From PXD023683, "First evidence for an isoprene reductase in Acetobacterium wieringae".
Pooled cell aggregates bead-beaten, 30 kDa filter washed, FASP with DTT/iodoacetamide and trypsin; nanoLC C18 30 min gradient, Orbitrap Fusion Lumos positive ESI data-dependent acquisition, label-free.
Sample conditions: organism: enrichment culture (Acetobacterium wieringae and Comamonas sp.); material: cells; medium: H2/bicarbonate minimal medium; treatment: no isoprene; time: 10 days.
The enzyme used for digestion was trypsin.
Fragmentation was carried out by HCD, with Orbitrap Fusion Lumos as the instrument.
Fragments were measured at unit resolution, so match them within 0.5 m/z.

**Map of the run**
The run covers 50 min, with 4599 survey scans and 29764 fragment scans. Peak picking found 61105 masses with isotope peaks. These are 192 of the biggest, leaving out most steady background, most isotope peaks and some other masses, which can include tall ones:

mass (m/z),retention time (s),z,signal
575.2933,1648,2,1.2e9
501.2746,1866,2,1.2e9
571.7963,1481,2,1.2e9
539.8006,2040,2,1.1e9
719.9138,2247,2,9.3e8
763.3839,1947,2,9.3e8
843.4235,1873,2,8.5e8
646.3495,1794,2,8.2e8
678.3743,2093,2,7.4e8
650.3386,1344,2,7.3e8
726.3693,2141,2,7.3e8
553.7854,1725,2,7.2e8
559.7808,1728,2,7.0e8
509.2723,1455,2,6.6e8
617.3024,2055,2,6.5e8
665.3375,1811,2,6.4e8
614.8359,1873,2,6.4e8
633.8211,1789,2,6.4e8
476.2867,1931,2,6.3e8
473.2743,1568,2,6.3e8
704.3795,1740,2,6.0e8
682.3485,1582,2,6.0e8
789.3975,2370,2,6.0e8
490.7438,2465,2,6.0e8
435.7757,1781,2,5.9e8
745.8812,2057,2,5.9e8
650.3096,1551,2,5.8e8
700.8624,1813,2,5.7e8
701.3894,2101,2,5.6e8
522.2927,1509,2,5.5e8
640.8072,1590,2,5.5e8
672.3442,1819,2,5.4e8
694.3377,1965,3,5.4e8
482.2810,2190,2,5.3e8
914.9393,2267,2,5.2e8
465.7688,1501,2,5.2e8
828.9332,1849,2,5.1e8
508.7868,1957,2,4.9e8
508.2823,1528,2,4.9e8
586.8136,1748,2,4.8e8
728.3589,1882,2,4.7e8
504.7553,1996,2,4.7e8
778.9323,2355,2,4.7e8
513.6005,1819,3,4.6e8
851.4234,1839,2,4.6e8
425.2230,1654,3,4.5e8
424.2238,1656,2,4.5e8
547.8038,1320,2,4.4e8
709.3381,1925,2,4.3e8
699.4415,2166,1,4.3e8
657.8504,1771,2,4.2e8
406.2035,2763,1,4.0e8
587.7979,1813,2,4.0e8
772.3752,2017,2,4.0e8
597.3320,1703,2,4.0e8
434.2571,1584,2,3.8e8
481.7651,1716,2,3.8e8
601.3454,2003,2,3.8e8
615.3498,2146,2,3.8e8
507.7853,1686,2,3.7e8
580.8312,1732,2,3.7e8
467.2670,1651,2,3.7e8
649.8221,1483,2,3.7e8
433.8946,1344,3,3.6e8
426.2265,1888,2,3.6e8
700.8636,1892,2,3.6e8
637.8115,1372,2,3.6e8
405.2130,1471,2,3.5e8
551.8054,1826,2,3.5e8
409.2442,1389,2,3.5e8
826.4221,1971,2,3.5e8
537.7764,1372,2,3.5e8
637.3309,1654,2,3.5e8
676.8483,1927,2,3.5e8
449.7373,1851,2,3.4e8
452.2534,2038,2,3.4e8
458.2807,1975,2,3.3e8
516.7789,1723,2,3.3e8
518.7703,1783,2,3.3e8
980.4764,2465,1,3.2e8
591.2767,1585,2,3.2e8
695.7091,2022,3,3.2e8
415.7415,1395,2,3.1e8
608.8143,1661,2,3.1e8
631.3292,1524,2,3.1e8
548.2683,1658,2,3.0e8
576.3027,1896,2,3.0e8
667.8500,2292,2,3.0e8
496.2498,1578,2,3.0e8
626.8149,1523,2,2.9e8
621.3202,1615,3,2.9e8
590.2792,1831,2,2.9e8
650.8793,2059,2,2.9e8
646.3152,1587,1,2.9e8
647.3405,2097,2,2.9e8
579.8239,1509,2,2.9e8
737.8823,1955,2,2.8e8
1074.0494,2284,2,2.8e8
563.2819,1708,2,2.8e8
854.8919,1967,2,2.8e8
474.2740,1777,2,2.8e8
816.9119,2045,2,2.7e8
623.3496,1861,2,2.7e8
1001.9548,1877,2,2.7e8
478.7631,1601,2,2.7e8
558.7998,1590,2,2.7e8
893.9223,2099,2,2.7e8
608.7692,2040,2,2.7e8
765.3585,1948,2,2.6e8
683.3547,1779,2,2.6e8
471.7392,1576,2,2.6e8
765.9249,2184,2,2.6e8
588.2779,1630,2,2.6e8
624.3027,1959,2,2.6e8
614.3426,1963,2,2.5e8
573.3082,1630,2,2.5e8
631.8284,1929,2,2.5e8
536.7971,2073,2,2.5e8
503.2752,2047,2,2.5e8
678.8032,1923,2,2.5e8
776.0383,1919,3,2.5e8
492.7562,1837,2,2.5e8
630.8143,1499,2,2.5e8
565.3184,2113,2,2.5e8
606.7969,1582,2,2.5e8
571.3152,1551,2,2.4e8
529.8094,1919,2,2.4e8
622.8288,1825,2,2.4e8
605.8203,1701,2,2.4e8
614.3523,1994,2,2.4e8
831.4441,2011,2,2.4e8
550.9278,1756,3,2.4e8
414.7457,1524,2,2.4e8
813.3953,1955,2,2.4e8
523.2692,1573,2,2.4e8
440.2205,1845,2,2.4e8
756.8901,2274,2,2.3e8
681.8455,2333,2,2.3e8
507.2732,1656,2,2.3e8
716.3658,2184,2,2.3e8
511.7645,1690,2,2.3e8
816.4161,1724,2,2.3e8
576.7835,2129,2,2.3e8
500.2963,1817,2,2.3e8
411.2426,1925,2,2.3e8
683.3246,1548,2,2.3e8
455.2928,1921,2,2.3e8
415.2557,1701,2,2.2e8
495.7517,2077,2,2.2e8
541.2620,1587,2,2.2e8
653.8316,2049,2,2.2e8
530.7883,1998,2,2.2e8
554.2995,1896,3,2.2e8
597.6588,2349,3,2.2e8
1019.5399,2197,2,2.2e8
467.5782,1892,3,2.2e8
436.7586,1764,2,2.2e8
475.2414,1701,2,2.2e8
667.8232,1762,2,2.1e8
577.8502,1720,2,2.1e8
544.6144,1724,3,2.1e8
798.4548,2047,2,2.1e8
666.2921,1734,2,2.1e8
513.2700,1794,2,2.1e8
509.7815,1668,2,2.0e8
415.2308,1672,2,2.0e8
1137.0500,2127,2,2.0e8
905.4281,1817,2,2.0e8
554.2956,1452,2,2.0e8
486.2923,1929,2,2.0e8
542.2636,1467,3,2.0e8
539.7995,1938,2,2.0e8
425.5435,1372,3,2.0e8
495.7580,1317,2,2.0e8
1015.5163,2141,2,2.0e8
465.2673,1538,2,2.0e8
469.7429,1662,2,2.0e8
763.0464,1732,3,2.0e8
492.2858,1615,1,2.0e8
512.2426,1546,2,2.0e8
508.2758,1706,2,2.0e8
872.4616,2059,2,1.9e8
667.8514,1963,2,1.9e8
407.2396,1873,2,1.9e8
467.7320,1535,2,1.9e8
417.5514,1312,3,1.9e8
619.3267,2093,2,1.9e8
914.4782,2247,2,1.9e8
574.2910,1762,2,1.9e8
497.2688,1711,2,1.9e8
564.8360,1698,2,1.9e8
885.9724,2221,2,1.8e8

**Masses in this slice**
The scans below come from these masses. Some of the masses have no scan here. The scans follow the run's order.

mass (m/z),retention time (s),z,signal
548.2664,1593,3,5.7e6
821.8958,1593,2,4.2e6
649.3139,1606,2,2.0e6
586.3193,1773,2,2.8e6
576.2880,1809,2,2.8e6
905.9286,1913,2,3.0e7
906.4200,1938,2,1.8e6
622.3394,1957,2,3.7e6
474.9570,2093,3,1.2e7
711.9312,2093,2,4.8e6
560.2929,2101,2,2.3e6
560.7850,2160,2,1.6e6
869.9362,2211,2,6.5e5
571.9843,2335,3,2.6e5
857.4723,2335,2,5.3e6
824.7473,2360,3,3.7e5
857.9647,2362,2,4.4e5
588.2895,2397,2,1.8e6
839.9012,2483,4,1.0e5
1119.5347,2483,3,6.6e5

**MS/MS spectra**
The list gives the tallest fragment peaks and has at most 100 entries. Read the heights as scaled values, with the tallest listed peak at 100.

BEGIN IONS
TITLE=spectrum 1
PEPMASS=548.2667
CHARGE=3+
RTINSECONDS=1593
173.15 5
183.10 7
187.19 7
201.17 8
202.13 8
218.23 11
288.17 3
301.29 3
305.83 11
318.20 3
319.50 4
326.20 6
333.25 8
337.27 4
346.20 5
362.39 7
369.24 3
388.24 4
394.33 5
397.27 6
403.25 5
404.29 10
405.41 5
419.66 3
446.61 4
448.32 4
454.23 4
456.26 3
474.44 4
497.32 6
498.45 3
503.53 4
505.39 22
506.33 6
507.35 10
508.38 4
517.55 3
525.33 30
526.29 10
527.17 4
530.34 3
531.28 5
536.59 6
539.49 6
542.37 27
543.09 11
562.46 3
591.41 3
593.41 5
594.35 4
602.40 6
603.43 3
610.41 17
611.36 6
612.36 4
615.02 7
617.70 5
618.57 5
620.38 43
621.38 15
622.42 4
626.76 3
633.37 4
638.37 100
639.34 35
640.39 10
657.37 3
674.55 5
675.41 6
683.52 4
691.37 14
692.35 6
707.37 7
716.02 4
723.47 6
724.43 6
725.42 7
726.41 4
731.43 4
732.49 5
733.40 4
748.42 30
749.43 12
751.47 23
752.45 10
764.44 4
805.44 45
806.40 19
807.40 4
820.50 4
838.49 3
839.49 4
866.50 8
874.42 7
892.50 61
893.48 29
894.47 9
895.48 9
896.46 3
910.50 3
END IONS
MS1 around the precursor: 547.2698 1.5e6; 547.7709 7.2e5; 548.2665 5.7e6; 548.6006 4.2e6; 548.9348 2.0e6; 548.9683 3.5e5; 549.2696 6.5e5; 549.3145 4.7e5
Possible identities:
- MGHAGALISGGADTADAK 0.99
Fragment annotation: b7 638.37; y10 892.50; y9 805.44; y6 620.38; b7 M+1 639.34; y8 748.42; b6 525.33; y10 M+1 893.48; precursor-H2O^3 542.37; b8 751.47; y5 505.39; y9 M+1 806.40; a7 610.41; y6 M+1 621.38; y7 691.37; y8 M+1 749.43; y2 218.23; b6-H2O 507.35; y4 404.29; b8 M+1 752.45; b6 M+1 526.29; y2-NH3 201.17; y3 333.25; y7 M+1 692.35; b3 326.20; y5 M+1 506.33; y6-H2O 602.40; b4 397.27; b5 454.23; b6-H2O M+1 508.38; b9 838.49

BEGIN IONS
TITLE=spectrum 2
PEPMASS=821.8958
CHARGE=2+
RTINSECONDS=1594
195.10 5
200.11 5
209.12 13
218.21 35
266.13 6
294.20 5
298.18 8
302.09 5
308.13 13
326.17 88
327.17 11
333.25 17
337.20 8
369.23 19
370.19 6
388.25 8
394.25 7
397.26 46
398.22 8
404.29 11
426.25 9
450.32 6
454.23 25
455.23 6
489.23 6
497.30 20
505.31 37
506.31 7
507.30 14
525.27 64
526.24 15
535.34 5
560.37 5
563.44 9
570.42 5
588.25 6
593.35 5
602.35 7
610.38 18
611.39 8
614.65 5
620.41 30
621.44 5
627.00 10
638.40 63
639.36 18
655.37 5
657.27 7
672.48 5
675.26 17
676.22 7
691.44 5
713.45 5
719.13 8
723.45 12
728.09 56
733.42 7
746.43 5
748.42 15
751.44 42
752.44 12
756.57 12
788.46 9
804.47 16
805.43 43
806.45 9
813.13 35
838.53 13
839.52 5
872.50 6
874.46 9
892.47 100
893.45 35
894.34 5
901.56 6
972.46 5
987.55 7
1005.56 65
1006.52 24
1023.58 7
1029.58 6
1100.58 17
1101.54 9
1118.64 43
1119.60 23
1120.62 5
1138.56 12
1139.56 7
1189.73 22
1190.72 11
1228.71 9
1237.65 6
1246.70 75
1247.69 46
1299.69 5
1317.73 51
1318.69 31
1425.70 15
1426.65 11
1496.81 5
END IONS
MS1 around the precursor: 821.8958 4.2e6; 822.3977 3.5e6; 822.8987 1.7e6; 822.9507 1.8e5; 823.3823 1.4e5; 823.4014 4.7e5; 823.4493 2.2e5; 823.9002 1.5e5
The same neutral mass as scan 1, in a different charge state and at about the same time. The peaks in common include scan 1's y2, y3, y4, y5, y7, y8, y9 and y10.
Possible identities:
- MGHAGALISGGADTADAK 0.99
Fragment annotation: y10 892.47; b3 326.17; y14 1246.70; y11 1005.56; b6 525.27; b7 638.40; y16^2 728.09; y15 1317.73; b4 397.26; y14 M+1 1247.69; y12 1118.64; y9 805.43; b8 751.44; y5 505.31; precursor-H2O^2 813.13; y2 218.21; y10 M+1 893.45; y15 M+1 1318.69; b7-H2O or y6 620.41; b5 454.23; y11 M+1 1006.52; y12 M+1 1119.60; y13 1189.73; a6 497.30; a4 369.23; b7 M+1 639.36; a7 610.38; y3 333.25; y12-H2O 1100.58; b6 M+1 526.24; b16 1425.70; y8 748.42; b6-H2O 507.30; b9 838.53; b3-H2O 308.13; y17^2 756.57; b8 M+1 752.44; a8 723.45; b13 1138.56; y4 404.29; b16 M+1 1426.65; y13 M+1 1190.72; y14-H2O 1228.71; y9 M+1 806.45; y12-H2O M+1 1101.54; a5 426.25; y10-H2O 874.46; y9-NH3 788.46; a3 298.18; b4 M+1 398.22; y9-H2O^2 394.25; y6-H2O 602.35; y5 M+1 506.31; b8-H2O 733.42; y11-H2O 987.55; b13 M+1 1139.56; b12 1023.58; b5 M+1 455.23; b9 M+1 839.52; y15-H2O 1299.69; b17 1496.81; y7 691.44; y2-H2O 200.11

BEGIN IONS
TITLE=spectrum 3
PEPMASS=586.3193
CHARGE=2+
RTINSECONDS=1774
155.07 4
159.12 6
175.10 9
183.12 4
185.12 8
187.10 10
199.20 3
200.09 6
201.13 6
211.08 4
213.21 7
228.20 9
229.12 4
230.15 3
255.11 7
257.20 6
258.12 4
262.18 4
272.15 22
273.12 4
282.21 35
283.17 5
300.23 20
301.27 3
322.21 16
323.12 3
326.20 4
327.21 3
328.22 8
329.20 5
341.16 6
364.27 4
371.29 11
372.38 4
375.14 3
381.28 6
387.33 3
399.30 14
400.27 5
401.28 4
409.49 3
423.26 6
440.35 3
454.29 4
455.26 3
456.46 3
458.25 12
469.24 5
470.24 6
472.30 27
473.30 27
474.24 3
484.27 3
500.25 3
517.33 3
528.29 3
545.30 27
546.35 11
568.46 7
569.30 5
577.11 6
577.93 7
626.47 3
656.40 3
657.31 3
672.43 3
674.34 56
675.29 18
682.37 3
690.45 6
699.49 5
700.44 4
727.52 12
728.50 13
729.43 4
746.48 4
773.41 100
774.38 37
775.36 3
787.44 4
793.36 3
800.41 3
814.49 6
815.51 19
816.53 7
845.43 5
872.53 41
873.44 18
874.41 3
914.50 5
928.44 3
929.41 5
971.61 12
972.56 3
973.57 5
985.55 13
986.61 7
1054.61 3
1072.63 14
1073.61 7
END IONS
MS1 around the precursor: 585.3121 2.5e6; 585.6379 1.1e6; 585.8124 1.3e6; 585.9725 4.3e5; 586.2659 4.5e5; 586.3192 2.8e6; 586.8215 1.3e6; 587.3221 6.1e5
Possible identities:
- VSLVVESGEPR 0.99
Fragment annotation: y7 773.41; y6 674.34; y8 872.53; y7 M+1 774.38; b3-H2O 282.21; y5 545.30; y2 272.15; b3 300.23; y8 M+1 873.44; y6 M+1 675.29; b4 399.30; y10 1072.63; y9 985.55; y4 458.25; a4 371.29; y5 M+1 546.35; b2 187.10; y1 175.10; y10 M+1 1073.61; y9 M+1 986.61; a2 159.12; b4-H2O 381.28; b4 M+1 400.27; y3 401.28; y6-H2O 656.40; y10-H2O 1054.61

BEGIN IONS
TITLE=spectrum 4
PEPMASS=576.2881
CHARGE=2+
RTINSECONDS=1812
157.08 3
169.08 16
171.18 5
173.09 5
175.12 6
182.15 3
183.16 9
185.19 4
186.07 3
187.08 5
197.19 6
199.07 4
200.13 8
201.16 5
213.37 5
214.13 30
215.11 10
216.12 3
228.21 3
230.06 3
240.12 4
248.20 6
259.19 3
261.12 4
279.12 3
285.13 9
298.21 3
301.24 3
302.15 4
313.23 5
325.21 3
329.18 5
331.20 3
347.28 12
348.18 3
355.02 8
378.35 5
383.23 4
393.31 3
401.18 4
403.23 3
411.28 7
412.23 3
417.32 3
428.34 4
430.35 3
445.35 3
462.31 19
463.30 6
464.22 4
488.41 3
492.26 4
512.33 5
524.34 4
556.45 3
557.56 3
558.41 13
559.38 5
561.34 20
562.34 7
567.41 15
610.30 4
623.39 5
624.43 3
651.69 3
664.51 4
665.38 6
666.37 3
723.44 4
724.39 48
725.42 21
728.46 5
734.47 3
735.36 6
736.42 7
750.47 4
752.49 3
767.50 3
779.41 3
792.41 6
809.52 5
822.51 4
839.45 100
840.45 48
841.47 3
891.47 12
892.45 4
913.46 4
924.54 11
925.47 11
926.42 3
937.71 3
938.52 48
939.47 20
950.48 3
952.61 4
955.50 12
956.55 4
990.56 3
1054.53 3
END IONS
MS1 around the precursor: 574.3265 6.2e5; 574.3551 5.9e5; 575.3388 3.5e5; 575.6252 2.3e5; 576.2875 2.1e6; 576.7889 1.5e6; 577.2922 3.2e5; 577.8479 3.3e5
Possible identities:
- GGVVDYVDATR 0.99
Fragment annotation: y7 839.45; y6 724.39; y8 938.52; y7 M+1 840.45; b3 214.13; y6 M+1 725.42; y5 561.34; y8 M+1 939.47; y4 462.31; precursor-H2O^2 567.41; y3 347.28; a4 285.13; y5 M+1 562.34; y4 M+1 463.30; y1 175.12; b4 313.23; b5 428.34; y2-NH3 259.19

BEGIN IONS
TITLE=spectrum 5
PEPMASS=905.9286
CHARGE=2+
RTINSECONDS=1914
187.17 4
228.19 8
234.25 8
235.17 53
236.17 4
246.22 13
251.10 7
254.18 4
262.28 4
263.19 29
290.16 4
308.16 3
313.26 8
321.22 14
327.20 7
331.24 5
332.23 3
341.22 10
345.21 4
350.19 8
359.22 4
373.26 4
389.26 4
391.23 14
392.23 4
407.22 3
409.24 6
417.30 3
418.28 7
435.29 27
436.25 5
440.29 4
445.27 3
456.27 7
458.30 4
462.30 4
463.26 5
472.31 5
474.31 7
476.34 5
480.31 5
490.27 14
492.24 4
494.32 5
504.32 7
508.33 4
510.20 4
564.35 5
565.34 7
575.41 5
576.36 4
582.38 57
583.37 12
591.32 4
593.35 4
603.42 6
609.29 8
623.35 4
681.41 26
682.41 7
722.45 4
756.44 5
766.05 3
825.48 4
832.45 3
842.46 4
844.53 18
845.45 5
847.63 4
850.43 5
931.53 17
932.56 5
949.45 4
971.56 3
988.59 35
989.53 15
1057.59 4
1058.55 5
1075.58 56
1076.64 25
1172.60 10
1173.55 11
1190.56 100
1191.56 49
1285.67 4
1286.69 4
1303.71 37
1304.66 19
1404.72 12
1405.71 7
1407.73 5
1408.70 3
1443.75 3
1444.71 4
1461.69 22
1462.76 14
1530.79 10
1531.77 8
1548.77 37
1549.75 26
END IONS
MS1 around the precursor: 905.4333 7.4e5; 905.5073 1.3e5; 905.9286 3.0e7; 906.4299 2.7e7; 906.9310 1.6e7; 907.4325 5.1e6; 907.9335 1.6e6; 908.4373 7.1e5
Possible identities:
- VYSGTIDSGSYVFNSSK 0.99
Fragment annotation: y11 1190.56; y5 582.38; y10 1075.58; a2 235.17; y11 M+1 1191.56; y15 1548.77; y12 1303.71; y9 988.59; b2 263.19; y4 435.29; y15 M+1 1549.75; y6 681.41; y10 M+1 1076.64; y14 1461.69; y12 M+1 1304.66; y7 844.53; y8 931.53; y9 M+1 989.53; y14 M+1 1462.76; y3 321.22; b5-H2O 490.27; b2-NH3 246.22; y5 M+1 583.37; y13 1404.72; y11-NH3 1173.55; y11-H2O 1172.60; y15-H2O 1530.79; b3 350.19; y2 234.25; y5-NH3 565.34; y13 M+1 1405.71; y4-NH3 418.28; y6 M+1 682.41; b6-H2O 603.42; y4 M+1 436.25; y8 M+1 932.56; y7 M+1 845.45; y5-H2O 564.35; y10-NH3 1058.55; a5 480.31; a6 593.35; b5 508.33; b10-H2O 949.45; y10-H2O 1057.59; y12-H2O 1285.67; y14-NH3 1444.71; b4-H2O 389.26; y14-H2O 1443.75; y9-NH3 971.56; b4 407.22; y4-H2O 417.30

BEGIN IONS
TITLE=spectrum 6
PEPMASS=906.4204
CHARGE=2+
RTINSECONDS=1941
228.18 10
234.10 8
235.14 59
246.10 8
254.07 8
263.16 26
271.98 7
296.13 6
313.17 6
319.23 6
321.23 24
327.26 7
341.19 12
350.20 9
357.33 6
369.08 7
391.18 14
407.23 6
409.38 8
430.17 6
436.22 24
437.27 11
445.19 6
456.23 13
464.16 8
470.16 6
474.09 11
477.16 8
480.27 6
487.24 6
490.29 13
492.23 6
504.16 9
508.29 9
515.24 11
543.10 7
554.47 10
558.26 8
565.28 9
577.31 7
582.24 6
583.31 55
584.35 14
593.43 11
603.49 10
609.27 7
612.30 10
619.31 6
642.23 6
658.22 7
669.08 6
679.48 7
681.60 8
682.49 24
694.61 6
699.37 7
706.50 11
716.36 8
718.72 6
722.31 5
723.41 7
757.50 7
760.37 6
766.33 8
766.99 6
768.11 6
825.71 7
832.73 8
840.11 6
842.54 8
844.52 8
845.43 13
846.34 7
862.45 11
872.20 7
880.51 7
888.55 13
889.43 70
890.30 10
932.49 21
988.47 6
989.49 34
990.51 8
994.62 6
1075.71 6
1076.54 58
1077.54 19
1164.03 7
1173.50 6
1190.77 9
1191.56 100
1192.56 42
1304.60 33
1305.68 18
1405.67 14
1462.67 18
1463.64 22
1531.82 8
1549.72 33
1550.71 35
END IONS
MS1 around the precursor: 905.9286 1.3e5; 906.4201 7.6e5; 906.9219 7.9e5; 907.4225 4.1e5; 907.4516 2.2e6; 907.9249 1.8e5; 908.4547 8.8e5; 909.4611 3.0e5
Relative to scan 5, the neutral mass is about 0.98 Da heavier. Shared peaks include that scan's b2, b3, b4, b5, y2 and y3.
Possible identities:
- VYSGTIDSGSYVFN[Deamidated]SSK 0.99
Fragment annotation: y11 1191.56; a2 235.14; y10 1076.54; y5 583.31; y11 M+1 1192.56; a15 1550.71; y9 989.49; y12 1304.60; y15 1549.72; b2 263.16; y4 436.22; y6 682.49; y3 321.23; y8 932.49; y10 M+1 1077.54; y12 M+1 1305.68; y14 1462.67; y13 1405.67; y5 M+1 584.35; y7 845.43; b5-H2O 490.29; b9-H2O 862.45; a6 593.43; b6-H2O 603.49; b3 350.20; b5 508.29; y5-H2O 565.28; y2 234.10; y15-H2O 1531.82; y9 M+1 990.51; y7 M+1 846.34; b9 880.51; b4 407.23; a5 480.27; y11-H2O 1173.50

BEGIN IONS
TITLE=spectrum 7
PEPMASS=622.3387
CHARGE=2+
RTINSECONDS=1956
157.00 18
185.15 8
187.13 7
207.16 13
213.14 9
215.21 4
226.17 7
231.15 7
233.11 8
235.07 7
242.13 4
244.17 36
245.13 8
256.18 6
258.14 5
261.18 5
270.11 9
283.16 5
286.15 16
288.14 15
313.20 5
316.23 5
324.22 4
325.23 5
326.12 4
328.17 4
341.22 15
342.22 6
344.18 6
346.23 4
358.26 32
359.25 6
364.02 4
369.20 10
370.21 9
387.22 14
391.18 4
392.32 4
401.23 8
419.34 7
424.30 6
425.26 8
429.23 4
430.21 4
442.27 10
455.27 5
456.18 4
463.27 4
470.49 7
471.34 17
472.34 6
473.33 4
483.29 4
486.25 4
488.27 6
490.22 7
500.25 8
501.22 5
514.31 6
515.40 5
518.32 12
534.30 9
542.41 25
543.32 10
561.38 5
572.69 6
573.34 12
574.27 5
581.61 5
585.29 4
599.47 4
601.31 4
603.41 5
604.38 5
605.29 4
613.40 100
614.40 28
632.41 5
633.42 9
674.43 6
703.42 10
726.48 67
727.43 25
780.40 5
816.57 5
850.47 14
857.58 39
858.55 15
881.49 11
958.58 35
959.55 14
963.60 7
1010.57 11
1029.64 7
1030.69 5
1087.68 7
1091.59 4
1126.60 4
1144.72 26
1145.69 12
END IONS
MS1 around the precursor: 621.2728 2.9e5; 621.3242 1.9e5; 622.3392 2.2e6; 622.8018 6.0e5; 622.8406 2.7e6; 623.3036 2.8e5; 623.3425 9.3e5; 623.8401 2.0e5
Possible identities:
- VGETMIAAINPK 0.99
Fragment annotation: y7 726.48; y8 857.58; y2 244.17; y9 958.58; y3 358.26; y11 1144.72; y7 M+1 727.43; y5 542.41; b2 157.00; y4 471.34; b3 286.15; y3-NH3 341.22; y8 M+1 858.55; y9 M+1 959.55; b4 387.22; b5 518.32; y11 M+1 1145.69; y5 M+1 543.32; b4-H2O 369.20; b5-H2O 500.25; y10 1087.68; y2-H2O 226.17; a5 490.22; y4 M+1 472.34; a7 674.43; a3 258.14; y11-H2O 1126.60

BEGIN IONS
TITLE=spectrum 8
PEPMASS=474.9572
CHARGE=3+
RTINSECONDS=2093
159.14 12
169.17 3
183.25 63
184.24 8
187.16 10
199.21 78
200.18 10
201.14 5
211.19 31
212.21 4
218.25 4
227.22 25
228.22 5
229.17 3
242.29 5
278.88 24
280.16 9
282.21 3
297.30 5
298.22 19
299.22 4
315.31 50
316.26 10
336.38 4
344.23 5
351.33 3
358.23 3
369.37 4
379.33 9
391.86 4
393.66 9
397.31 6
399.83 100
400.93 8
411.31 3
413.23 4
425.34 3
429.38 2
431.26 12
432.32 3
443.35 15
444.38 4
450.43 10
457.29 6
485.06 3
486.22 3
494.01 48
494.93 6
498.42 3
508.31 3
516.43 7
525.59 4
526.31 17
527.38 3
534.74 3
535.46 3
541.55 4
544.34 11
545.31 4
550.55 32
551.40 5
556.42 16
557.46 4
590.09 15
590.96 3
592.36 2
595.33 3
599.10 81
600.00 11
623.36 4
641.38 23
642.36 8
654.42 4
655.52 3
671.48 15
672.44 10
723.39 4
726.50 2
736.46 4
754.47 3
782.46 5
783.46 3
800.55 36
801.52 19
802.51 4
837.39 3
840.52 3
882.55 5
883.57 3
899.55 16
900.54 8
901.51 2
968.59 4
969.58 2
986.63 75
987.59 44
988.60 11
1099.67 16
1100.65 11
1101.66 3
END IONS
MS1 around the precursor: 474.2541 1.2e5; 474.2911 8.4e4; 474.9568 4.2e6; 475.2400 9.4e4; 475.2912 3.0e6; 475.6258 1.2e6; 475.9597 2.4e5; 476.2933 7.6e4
Possible identities:
- LLPLSVEDLKPAK 0.99
Fragment annotation: y11^3 399.83; y11^2 599.10; a2 199.21; y9 986.63; y3 315.31; y9^2 494.01; y9 M+1 987.59; y7 800.55; y10^2 550.55; b2 227.22; y5^2 278.88; y3-NH3 298.22; y7 M+1 801.52; y8 899.55; y5 556.42; y10 1099.67; y11-H2O^2 590.09; y4 443.35; y6 671.48; y10 M+1 1100.65; y8^2 450.43; y8 M+1 900.54; y5 M+1 557.46; y2 218.25; b6 623.36; y6^2 336.38; y4 M+1 444.38

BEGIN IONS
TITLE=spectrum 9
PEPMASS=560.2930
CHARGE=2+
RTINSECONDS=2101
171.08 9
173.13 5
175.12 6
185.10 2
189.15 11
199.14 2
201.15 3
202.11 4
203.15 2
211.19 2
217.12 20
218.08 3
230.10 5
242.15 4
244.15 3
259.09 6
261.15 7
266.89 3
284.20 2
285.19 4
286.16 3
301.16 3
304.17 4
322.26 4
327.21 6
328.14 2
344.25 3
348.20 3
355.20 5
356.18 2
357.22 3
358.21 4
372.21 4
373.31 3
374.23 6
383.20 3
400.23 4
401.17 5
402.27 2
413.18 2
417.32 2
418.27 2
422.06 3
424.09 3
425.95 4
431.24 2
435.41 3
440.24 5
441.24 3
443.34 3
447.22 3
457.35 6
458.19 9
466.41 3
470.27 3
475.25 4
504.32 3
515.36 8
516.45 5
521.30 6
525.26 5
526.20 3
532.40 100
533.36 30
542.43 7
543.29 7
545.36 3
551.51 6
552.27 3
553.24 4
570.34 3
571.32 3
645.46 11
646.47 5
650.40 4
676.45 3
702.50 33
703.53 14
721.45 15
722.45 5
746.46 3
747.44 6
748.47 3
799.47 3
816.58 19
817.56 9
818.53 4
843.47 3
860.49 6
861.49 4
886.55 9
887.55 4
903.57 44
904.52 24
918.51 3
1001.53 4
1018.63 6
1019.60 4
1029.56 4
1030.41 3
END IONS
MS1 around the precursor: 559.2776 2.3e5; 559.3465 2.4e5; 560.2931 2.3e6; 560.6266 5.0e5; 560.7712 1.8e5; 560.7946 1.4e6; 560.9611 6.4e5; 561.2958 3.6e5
Possible identities:
- TDSNGLPLFR 0.99
Fragment annotation: y4 532.40; y8 903.57; y6 702.50; y4 M+1 533.36; y8 M+1 904.52; b2 217.12; y7 816.58; y6 M+1 703.53; y5 645.46; a2 189.15; b5-NH3 458.19; y8-NH3 886.55; y7 M+1 817.56; y4-NH3 515.36; y1 175.12; y9 1018.63; b4-NH3 401.17; y5 M+1 646.47; b5 475.25; b4-H2O 400.23; y8-NH3 M+1 887.55; y9-NH3 1001.53; y2 322.26; b3 304.17; y9 M+1 1019.60; b6-H2O 570.34; y7-NH3 799.47; y3 435.41; b2-H2O 199.14; y3-H2O 417.32

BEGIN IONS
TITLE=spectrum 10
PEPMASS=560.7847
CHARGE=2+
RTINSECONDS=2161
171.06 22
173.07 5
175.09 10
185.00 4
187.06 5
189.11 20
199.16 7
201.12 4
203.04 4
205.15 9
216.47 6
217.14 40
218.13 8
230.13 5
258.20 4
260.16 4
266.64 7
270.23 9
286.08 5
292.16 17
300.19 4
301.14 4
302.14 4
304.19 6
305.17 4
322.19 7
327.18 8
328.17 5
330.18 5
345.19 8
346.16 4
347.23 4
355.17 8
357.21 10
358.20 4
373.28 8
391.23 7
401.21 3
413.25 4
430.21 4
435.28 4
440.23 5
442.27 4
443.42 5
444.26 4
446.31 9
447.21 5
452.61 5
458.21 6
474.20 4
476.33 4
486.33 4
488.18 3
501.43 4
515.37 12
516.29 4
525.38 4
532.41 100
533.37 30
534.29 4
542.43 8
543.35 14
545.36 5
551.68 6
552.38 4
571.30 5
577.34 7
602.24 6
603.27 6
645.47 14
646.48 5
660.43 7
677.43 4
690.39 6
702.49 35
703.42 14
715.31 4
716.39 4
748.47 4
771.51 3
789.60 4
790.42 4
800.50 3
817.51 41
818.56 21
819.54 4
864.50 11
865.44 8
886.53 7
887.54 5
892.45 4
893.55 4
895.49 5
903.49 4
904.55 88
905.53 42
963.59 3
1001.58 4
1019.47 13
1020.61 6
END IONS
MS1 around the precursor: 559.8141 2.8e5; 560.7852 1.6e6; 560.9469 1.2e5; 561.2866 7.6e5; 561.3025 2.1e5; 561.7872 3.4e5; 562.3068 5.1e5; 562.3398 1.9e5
Relative to scan 9, the neutral mass is about 0.98 Da heavier. Recurring here: scan 9's b2, y1, y2, y3, y4, y5 and y6.
Possible identities:
- TDSN[Deamidated]GLPLFR 0.98
Fragment annotation: y4 532.41; y8 904.55; y8 M+1 905.53; y7 817.51; b2 217.14; y6 702.49; y4 M+1 533.37; y7 M+1 818.56; a2 189.11; y6 M+1 703.42; y5 645.47; y9 1019.47; y4-NH3 515.37; y1 175.09; y8-H2O 886.53; b2-H2O 199.16; y2 322.19; a4 391.23; b5-H2O 458.21; y9 M+1 1020.61; y5 M+1 646.48; b3-H2O 286.08; b6-H2O 571.30; y3 435.28; y9-H2O 1001.58; y4-NH3 M+1 516.29; b4-H2O 401.21; y7-NH3 800.50

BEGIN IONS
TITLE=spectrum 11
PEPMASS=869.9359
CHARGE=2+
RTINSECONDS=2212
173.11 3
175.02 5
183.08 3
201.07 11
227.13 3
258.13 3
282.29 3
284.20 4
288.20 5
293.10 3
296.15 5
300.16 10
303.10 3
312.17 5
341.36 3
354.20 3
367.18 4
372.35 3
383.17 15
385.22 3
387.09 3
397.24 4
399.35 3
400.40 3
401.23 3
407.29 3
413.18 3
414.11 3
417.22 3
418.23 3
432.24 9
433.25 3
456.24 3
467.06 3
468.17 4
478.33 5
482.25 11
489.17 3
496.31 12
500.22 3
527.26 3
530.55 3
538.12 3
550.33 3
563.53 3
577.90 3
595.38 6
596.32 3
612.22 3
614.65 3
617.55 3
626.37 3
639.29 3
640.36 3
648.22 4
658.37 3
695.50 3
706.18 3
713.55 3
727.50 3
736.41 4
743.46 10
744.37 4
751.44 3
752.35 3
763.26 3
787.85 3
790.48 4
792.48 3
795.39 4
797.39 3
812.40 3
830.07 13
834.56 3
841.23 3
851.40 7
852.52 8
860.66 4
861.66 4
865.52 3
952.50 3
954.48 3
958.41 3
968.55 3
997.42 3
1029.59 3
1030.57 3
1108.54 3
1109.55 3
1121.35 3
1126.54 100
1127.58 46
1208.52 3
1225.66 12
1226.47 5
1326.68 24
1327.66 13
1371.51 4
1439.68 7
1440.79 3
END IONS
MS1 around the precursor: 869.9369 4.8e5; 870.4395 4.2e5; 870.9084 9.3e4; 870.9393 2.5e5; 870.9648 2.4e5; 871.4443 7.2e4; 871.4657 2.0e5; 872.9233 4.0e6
Possible identities:
- EAVITVPAYFTDEQR 0.99
Fragment annotation: y9 1126.54; y9 M+1 1127.58; y11 1326.68; y11 M+1 1327.66; y10 1225.66; b5-H2O 496.31; b2 201.07; b3 300.16; y3 432.24; y12 1439.68; b6-H2O 595.38; y10 M+1 1226.47; y6 795.39; y5 648.22; a2 173.11; a4 385.22; y12 M+1 1440.79; y9-NH3 1109.55; y7 958.41; b2-H2O 183.08; y9-H2O 1108.54; b6-H2O M+1 596.32; y10-NH3 1208.52; y2 303.10; y3 M+1 433.25; b4 413.18

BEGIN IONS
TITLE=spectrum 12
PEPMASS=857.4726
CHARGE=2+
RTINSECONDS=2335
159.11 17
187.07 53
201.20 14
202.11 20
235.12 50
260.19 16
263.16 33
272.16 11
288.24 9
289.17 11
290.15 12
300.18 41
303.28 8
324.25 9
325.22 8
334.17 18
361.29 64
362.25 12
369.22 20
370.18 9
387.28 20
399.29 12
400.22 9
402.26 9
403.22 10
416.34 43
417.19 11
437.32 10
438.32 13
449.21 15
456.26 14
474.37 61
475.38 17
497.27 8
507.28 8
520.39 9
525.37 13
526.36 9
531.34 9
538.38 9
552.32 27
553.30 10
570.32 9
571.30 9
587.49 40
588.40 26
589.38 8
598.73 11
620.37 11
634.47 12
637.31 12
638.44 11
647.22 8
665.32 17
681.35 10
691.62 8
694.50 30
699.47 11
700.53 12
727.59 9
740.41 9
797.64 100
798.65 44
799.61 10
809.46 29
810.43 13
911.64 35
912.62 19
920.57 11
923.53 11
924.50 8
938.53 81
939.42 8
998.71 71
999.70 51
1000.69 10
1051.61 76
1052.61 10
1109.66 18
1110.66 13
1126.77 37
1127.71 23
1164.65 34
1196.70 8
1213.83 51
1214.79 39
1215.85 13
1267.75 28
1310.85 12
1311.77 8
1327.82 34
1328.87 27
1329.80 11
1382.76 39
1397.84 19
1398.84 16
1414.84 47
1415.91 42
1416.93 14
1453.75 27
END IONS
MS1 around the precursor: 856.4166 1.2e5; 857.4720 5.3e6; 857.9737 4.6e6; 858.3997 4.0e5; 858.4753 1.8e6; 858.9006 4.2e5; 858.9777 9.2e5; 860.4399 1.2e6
Possible identities:
- DALSNSQSNPLLLTLK 0.99
Fragment annotation: y7 797.64; y9 998.71; y3 361.29; y4 474.37; b2 187.07; y9 M+1 999.70; y11 1213.83; y13 1414.84; y7 M+1 798.65; y13 M+1 1415.91; b3 300.18; y5 587.49; y11 M+1 1214.79; y10 1126.77; y8 911.64; y12 1327.82; y12 M+1 1328.87; y10 M+1 1127.71; b4 387.28; b4-H2O 369.22; y13-NH3 1397.84; y8 M+1 912.62; y10-NH3 or b11-H2O 1109.66; y4 M+1 475.38; a2 159.11; y2 260.19; y13-NH3 M+1 1398.84; y6 700.53; y3 M+1 362.25; a3 272.16; b6-H2O 570.32; y11-NH3 1196.70

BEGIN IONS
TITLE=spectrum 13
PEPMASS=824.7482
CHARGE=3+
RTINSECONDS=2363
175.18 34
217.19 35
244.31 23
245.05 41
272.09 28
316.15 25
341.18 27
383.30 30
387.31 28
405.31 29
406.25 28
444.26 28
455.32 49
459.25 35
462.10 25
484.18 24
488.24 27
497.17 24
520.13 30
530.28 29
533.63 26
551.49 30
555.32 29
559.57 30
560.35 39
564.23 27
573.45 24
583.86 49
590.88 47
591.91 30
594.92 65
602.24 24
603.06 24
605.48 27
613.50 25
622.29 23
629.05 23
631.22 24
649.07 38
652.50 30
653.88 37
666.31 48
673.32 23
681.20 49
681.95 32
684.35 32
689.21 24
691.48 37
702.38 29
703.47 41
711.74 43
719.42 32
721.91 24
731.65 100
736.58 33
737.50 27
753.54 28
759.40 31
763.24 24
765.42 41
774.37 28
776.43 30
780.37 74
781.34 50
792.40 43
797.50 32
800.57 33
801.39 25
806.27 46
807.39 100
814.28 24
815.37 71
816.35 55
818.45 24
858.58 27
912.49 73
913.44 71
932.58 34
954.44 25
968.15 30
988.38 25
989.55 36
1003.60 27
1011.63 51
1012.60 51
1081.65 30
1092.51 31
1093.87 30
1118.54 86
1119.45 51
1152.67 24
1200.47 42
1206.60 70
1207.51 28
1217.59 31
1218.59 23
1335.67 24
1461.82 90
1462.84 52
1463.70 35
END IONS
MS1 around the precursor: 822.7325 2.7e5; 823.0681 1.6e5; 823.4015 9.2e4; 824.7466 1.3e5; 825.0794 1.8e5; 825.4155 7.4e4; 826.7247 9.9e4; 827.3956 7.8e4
Possible identities:
- VPNPELDFVPFVDANDIGKEEK 0.99
Fragment annotation: y13^2 731.65; y13 1461.82; y10 1118.54; y13 M+1 1462.84; b9 1011.63; y10 M+1 1119.45; y6 703.47; b7 765.42; y8 932.58; y11 1217.59; y19^2 1081.65; y3 405.31; y3-H2O 387.31; y9 1003.60; y13^3 488.24; y18^3 689.21; y7 818.45; y11 M+1 1218.59

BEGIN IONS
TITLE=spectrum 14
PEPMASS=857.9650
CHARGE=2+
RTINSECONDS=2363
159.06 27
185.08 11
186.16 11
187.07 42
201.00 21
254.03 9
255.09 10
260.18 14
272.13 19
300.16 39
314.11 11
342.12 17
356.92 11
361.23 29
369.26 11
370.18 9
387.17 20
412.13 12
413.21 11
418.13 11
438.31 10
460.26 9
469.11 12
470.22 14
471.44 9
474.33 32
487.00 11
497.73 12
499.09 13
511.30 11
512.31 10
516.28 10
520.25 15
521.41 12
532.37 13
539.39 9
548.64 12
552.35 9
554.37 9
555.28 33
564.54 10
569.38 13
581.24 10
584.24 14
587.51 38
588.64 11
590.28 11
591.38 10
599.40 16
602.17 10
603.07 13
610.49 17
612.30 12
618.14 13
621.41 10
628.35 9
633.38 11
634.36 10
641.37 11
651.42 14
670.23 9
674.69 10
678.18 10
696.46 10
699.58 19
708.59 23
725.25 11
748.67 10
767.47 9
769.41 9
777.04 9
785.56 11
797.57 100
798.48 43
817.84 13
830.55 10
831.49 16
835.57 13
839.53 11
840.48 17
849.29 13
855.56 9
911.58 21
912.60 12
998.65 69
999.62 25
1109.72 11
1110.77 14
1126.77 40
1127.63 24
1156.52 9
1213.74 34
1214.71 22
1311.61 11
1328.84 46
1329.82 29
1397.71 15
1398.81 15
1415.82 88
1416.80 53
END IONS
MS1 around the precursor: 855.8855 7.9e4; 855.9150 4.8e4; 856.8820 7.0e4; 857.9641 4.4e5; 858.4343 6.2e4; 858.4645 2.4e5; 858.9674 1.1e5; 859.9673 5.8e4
Compared with scan 12, the neutral mass is about 0.98 Da heavier. Shared peaks include that scan's b2, b3, b4, y2, y3, y4, y5 and y7.
Possible identities:
- DALSNSQSN[Deamidated]PLLLTLK 0.60
- DALSNSQ[Deamidated]SNPLLLTLK 0.20
- DALSN[Deamidated]SQSNPLLLTLK 0.10
Same sequence; the site is what is uncertain.
Fragment annotation for the leading candidate: y7 797.57; y13 1415.82; y13 M+1 1416.80; y12 1328.84; y7 M+1 798.48; b2 187.07; b3 300.16; y5 587.51; y4 474.33; y3 361.23; y12 M+1 1329.82; a2 159.06; y9 999.62; y10 1127.63; y13^2 708.59; y11 1214.71; b4 387.17; a3 272.13; y2 260.18; y5-H2O 569.38; y8 912.60; b4-H2O 369.26; y5 M+1 588.64; y10^2 564.54

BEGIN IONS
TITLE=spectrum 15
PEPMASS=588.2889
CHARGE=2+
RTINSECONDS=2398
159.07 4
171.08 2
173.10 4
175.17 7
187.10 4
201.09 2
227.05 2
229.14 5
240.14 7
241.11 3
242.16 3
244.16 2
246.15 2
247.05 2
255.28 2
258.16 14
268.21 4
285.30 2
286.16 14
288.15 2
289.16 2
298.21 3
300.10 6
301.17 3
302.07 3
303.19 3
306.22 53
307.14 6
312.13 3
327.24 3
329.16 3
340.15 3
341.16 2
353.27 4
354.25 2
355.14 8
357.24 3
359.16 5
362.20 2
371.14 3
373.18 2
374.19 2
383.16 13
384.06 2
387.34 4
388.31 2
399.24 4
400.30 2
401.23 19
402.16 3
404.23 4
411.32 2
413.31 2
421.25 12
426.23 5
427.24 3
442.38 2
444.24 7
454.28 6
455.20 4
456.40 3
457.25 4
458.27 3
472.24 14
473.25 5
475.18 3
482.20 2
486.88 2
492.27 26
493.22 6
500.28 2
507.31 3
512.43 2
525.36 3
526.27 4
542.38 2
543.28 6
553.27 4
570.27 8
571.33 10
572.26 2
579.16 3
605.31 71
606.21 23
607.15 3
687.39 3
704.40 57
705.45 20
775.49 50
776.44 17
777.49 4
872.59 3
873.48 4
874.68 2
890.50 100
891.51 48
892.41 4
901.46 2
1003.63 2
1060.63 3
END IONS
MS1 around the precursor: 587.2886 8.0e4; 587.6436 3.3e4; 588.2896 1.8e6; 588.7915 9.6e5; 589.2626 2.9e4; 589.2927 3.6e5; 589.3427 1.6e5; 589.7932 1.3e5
Possible identities:
- N[Deamidated]GIDAVLADMR 0.98
Fragment annotation: y8 890.50; y5 605.31; y6 704.40; y2 306.22; y7 775.49; y8 M+1 891.51; y4 492.27; y5 M+1 606.21; y6 M+1 705.45; b4 401.23; y7 M+1 776.44; b5 472.24; b3 286.16; a3 258.16; b4-H2O 383.16; y3 421.25; b6 571.33; y1 175.17; b5-H2O 454.28; y4 M+1 493.22; b5 M+1 473.25; b6-H2O 553.27; y3-NH3 404.23; b2 173.10; y8-NH3 873.48; b3-H2O 268.21; b4 M+1 402.16; y10 1060.63; y6-NH3 687.39; b4-H2O M+1 384.06; y2-H2O 288.15; a4 373.18; y9 1003.63; y8-NH3 M+1 874.68; b6 M+1 572.26

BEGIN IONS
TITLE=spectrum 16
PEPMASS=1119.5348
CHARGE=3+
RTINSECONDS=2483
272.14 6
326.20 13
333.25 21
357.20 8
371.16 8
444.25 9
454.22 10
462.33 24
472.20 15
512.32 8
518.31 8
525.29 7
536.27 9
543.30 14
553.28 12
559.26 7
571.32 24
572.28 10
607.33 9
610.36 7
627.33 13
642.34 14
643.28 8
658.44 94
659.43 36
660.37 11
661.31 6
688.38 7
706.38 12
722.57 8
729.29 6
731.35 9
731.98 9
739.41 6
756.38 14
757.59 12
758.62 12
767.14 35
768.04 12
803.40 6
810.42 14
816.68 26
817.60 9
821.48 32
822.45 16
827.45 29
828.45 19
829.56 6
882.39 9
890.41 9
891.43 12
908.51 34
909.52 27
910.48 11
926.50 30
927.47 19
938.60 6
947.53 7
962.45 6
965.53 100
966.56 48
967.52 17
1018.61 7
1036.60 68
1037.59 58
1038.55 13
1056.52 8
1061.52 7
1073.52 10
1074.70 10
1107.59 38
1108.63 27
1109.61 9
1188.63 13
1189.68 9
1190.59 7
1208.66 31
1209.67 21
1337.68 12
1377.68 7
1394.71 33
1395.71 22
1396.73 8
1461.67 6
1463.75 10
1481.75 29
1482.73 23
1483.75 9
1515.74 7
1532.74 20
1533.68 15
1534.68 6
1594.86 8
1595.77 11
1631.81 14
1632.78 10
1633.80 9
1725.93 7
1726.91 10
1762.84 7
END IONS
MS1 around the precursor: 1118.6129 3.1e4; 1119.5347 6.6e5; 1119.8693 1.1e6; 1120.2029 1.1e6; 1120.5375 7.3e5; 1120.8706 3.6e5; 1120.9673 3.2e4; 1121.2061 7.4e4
Possible identities:
- AEVGDVANAVFDGTDAVMLSGETAAGSYPVESVK 0.99
Fragment annotation: y9 965.53; y6 658.44; y10 1036.60; y9 M+1 966.56; y11 1107.59; y6 M+1 659.43; b16^2 767.14; y8 908.51; y14 1394.71; y7 821.48; y12 1208.66; b10 926.50; b9 827.45; y15 1481.75; y11 M+1 1108.63; b17^2 816.68; b6 571.32; y4 462.33; y15 M+1 1482.73; y14 M+1 1395.71; y12 M+1 1209.67; y3 333.25; b16 1532.74; b10 M+1 927.47; b9 M+1 828.45; y7 M+1 822.45; b5 472.20; b16 M+1 1533.68; b7 642.34; b17 1631.81; b8 756.38; y5-H2O or a6 543.30; b9-NH3 810.42; b12 1188.63; b6-H2O 553.28; y13 1337.68; b5-H2O 454.22; b11 1073.52; b17 M+1 1632.78; b6 M+1 572.28; y15-H2O 1463.75; y4-H2O or a5 444.25; b12 M+1 1189.68; y16 1594.86; b4 357.20; y17 1725.93; y14-NH3 1377.68; b18 1762.84; b16-NH3 1515.74; y9-H2O 947.53; y10-H2O 1018.61; b15 1461.67; b8-NH3 739.41; y7-H2O 803.40; b19^2 938.60; a3 272.14

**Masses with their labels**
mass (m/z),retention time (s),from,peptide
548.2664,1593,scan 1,MGHAGALISGGADTADAK
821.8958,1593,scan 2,MGHAGALISGGADTADAK
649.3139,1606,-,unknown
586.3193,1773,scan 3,VSLVVESGEPR
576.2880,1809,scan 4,GGVVDYVDATR
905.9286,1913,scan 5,VYSGTIDSGSYVFNSSK
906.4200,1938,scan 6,VYSGTIDSGSYVFN[Deamidated]SSK
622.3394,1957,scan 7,VGETMIAAINPK
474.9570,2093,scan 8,LLPLSVEDLKPAK
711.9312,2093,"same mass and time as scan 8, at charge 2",LLPLSVEDLKPAK
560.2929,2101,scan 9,TDSNGLPLFR
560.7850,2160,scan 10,TDSN[Deamidated]GLPLFR
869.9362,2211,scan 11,EAVITVPAYFTDEQR
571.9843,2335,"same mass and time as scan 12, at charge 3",DALSNSQSNPLLLTLK
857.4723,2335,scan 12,DALSNSQSNPLLLTLK
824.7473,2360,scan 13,VPNPELDFVPFVDANDIGKEEK
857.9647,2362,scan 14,DALSNSQSN[Deamidated]PLLLTLK (site uncertain)
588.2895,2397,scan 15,N[Deamidated]GIDAVLADMR
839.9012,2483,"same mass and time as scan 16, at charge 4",AEVGDVANAVFDGTDAVMLSGETAAGSYPVESVK
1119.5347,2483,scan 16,AEVGDVANAVFDGTDAVMLSGETAAGSYPVESVK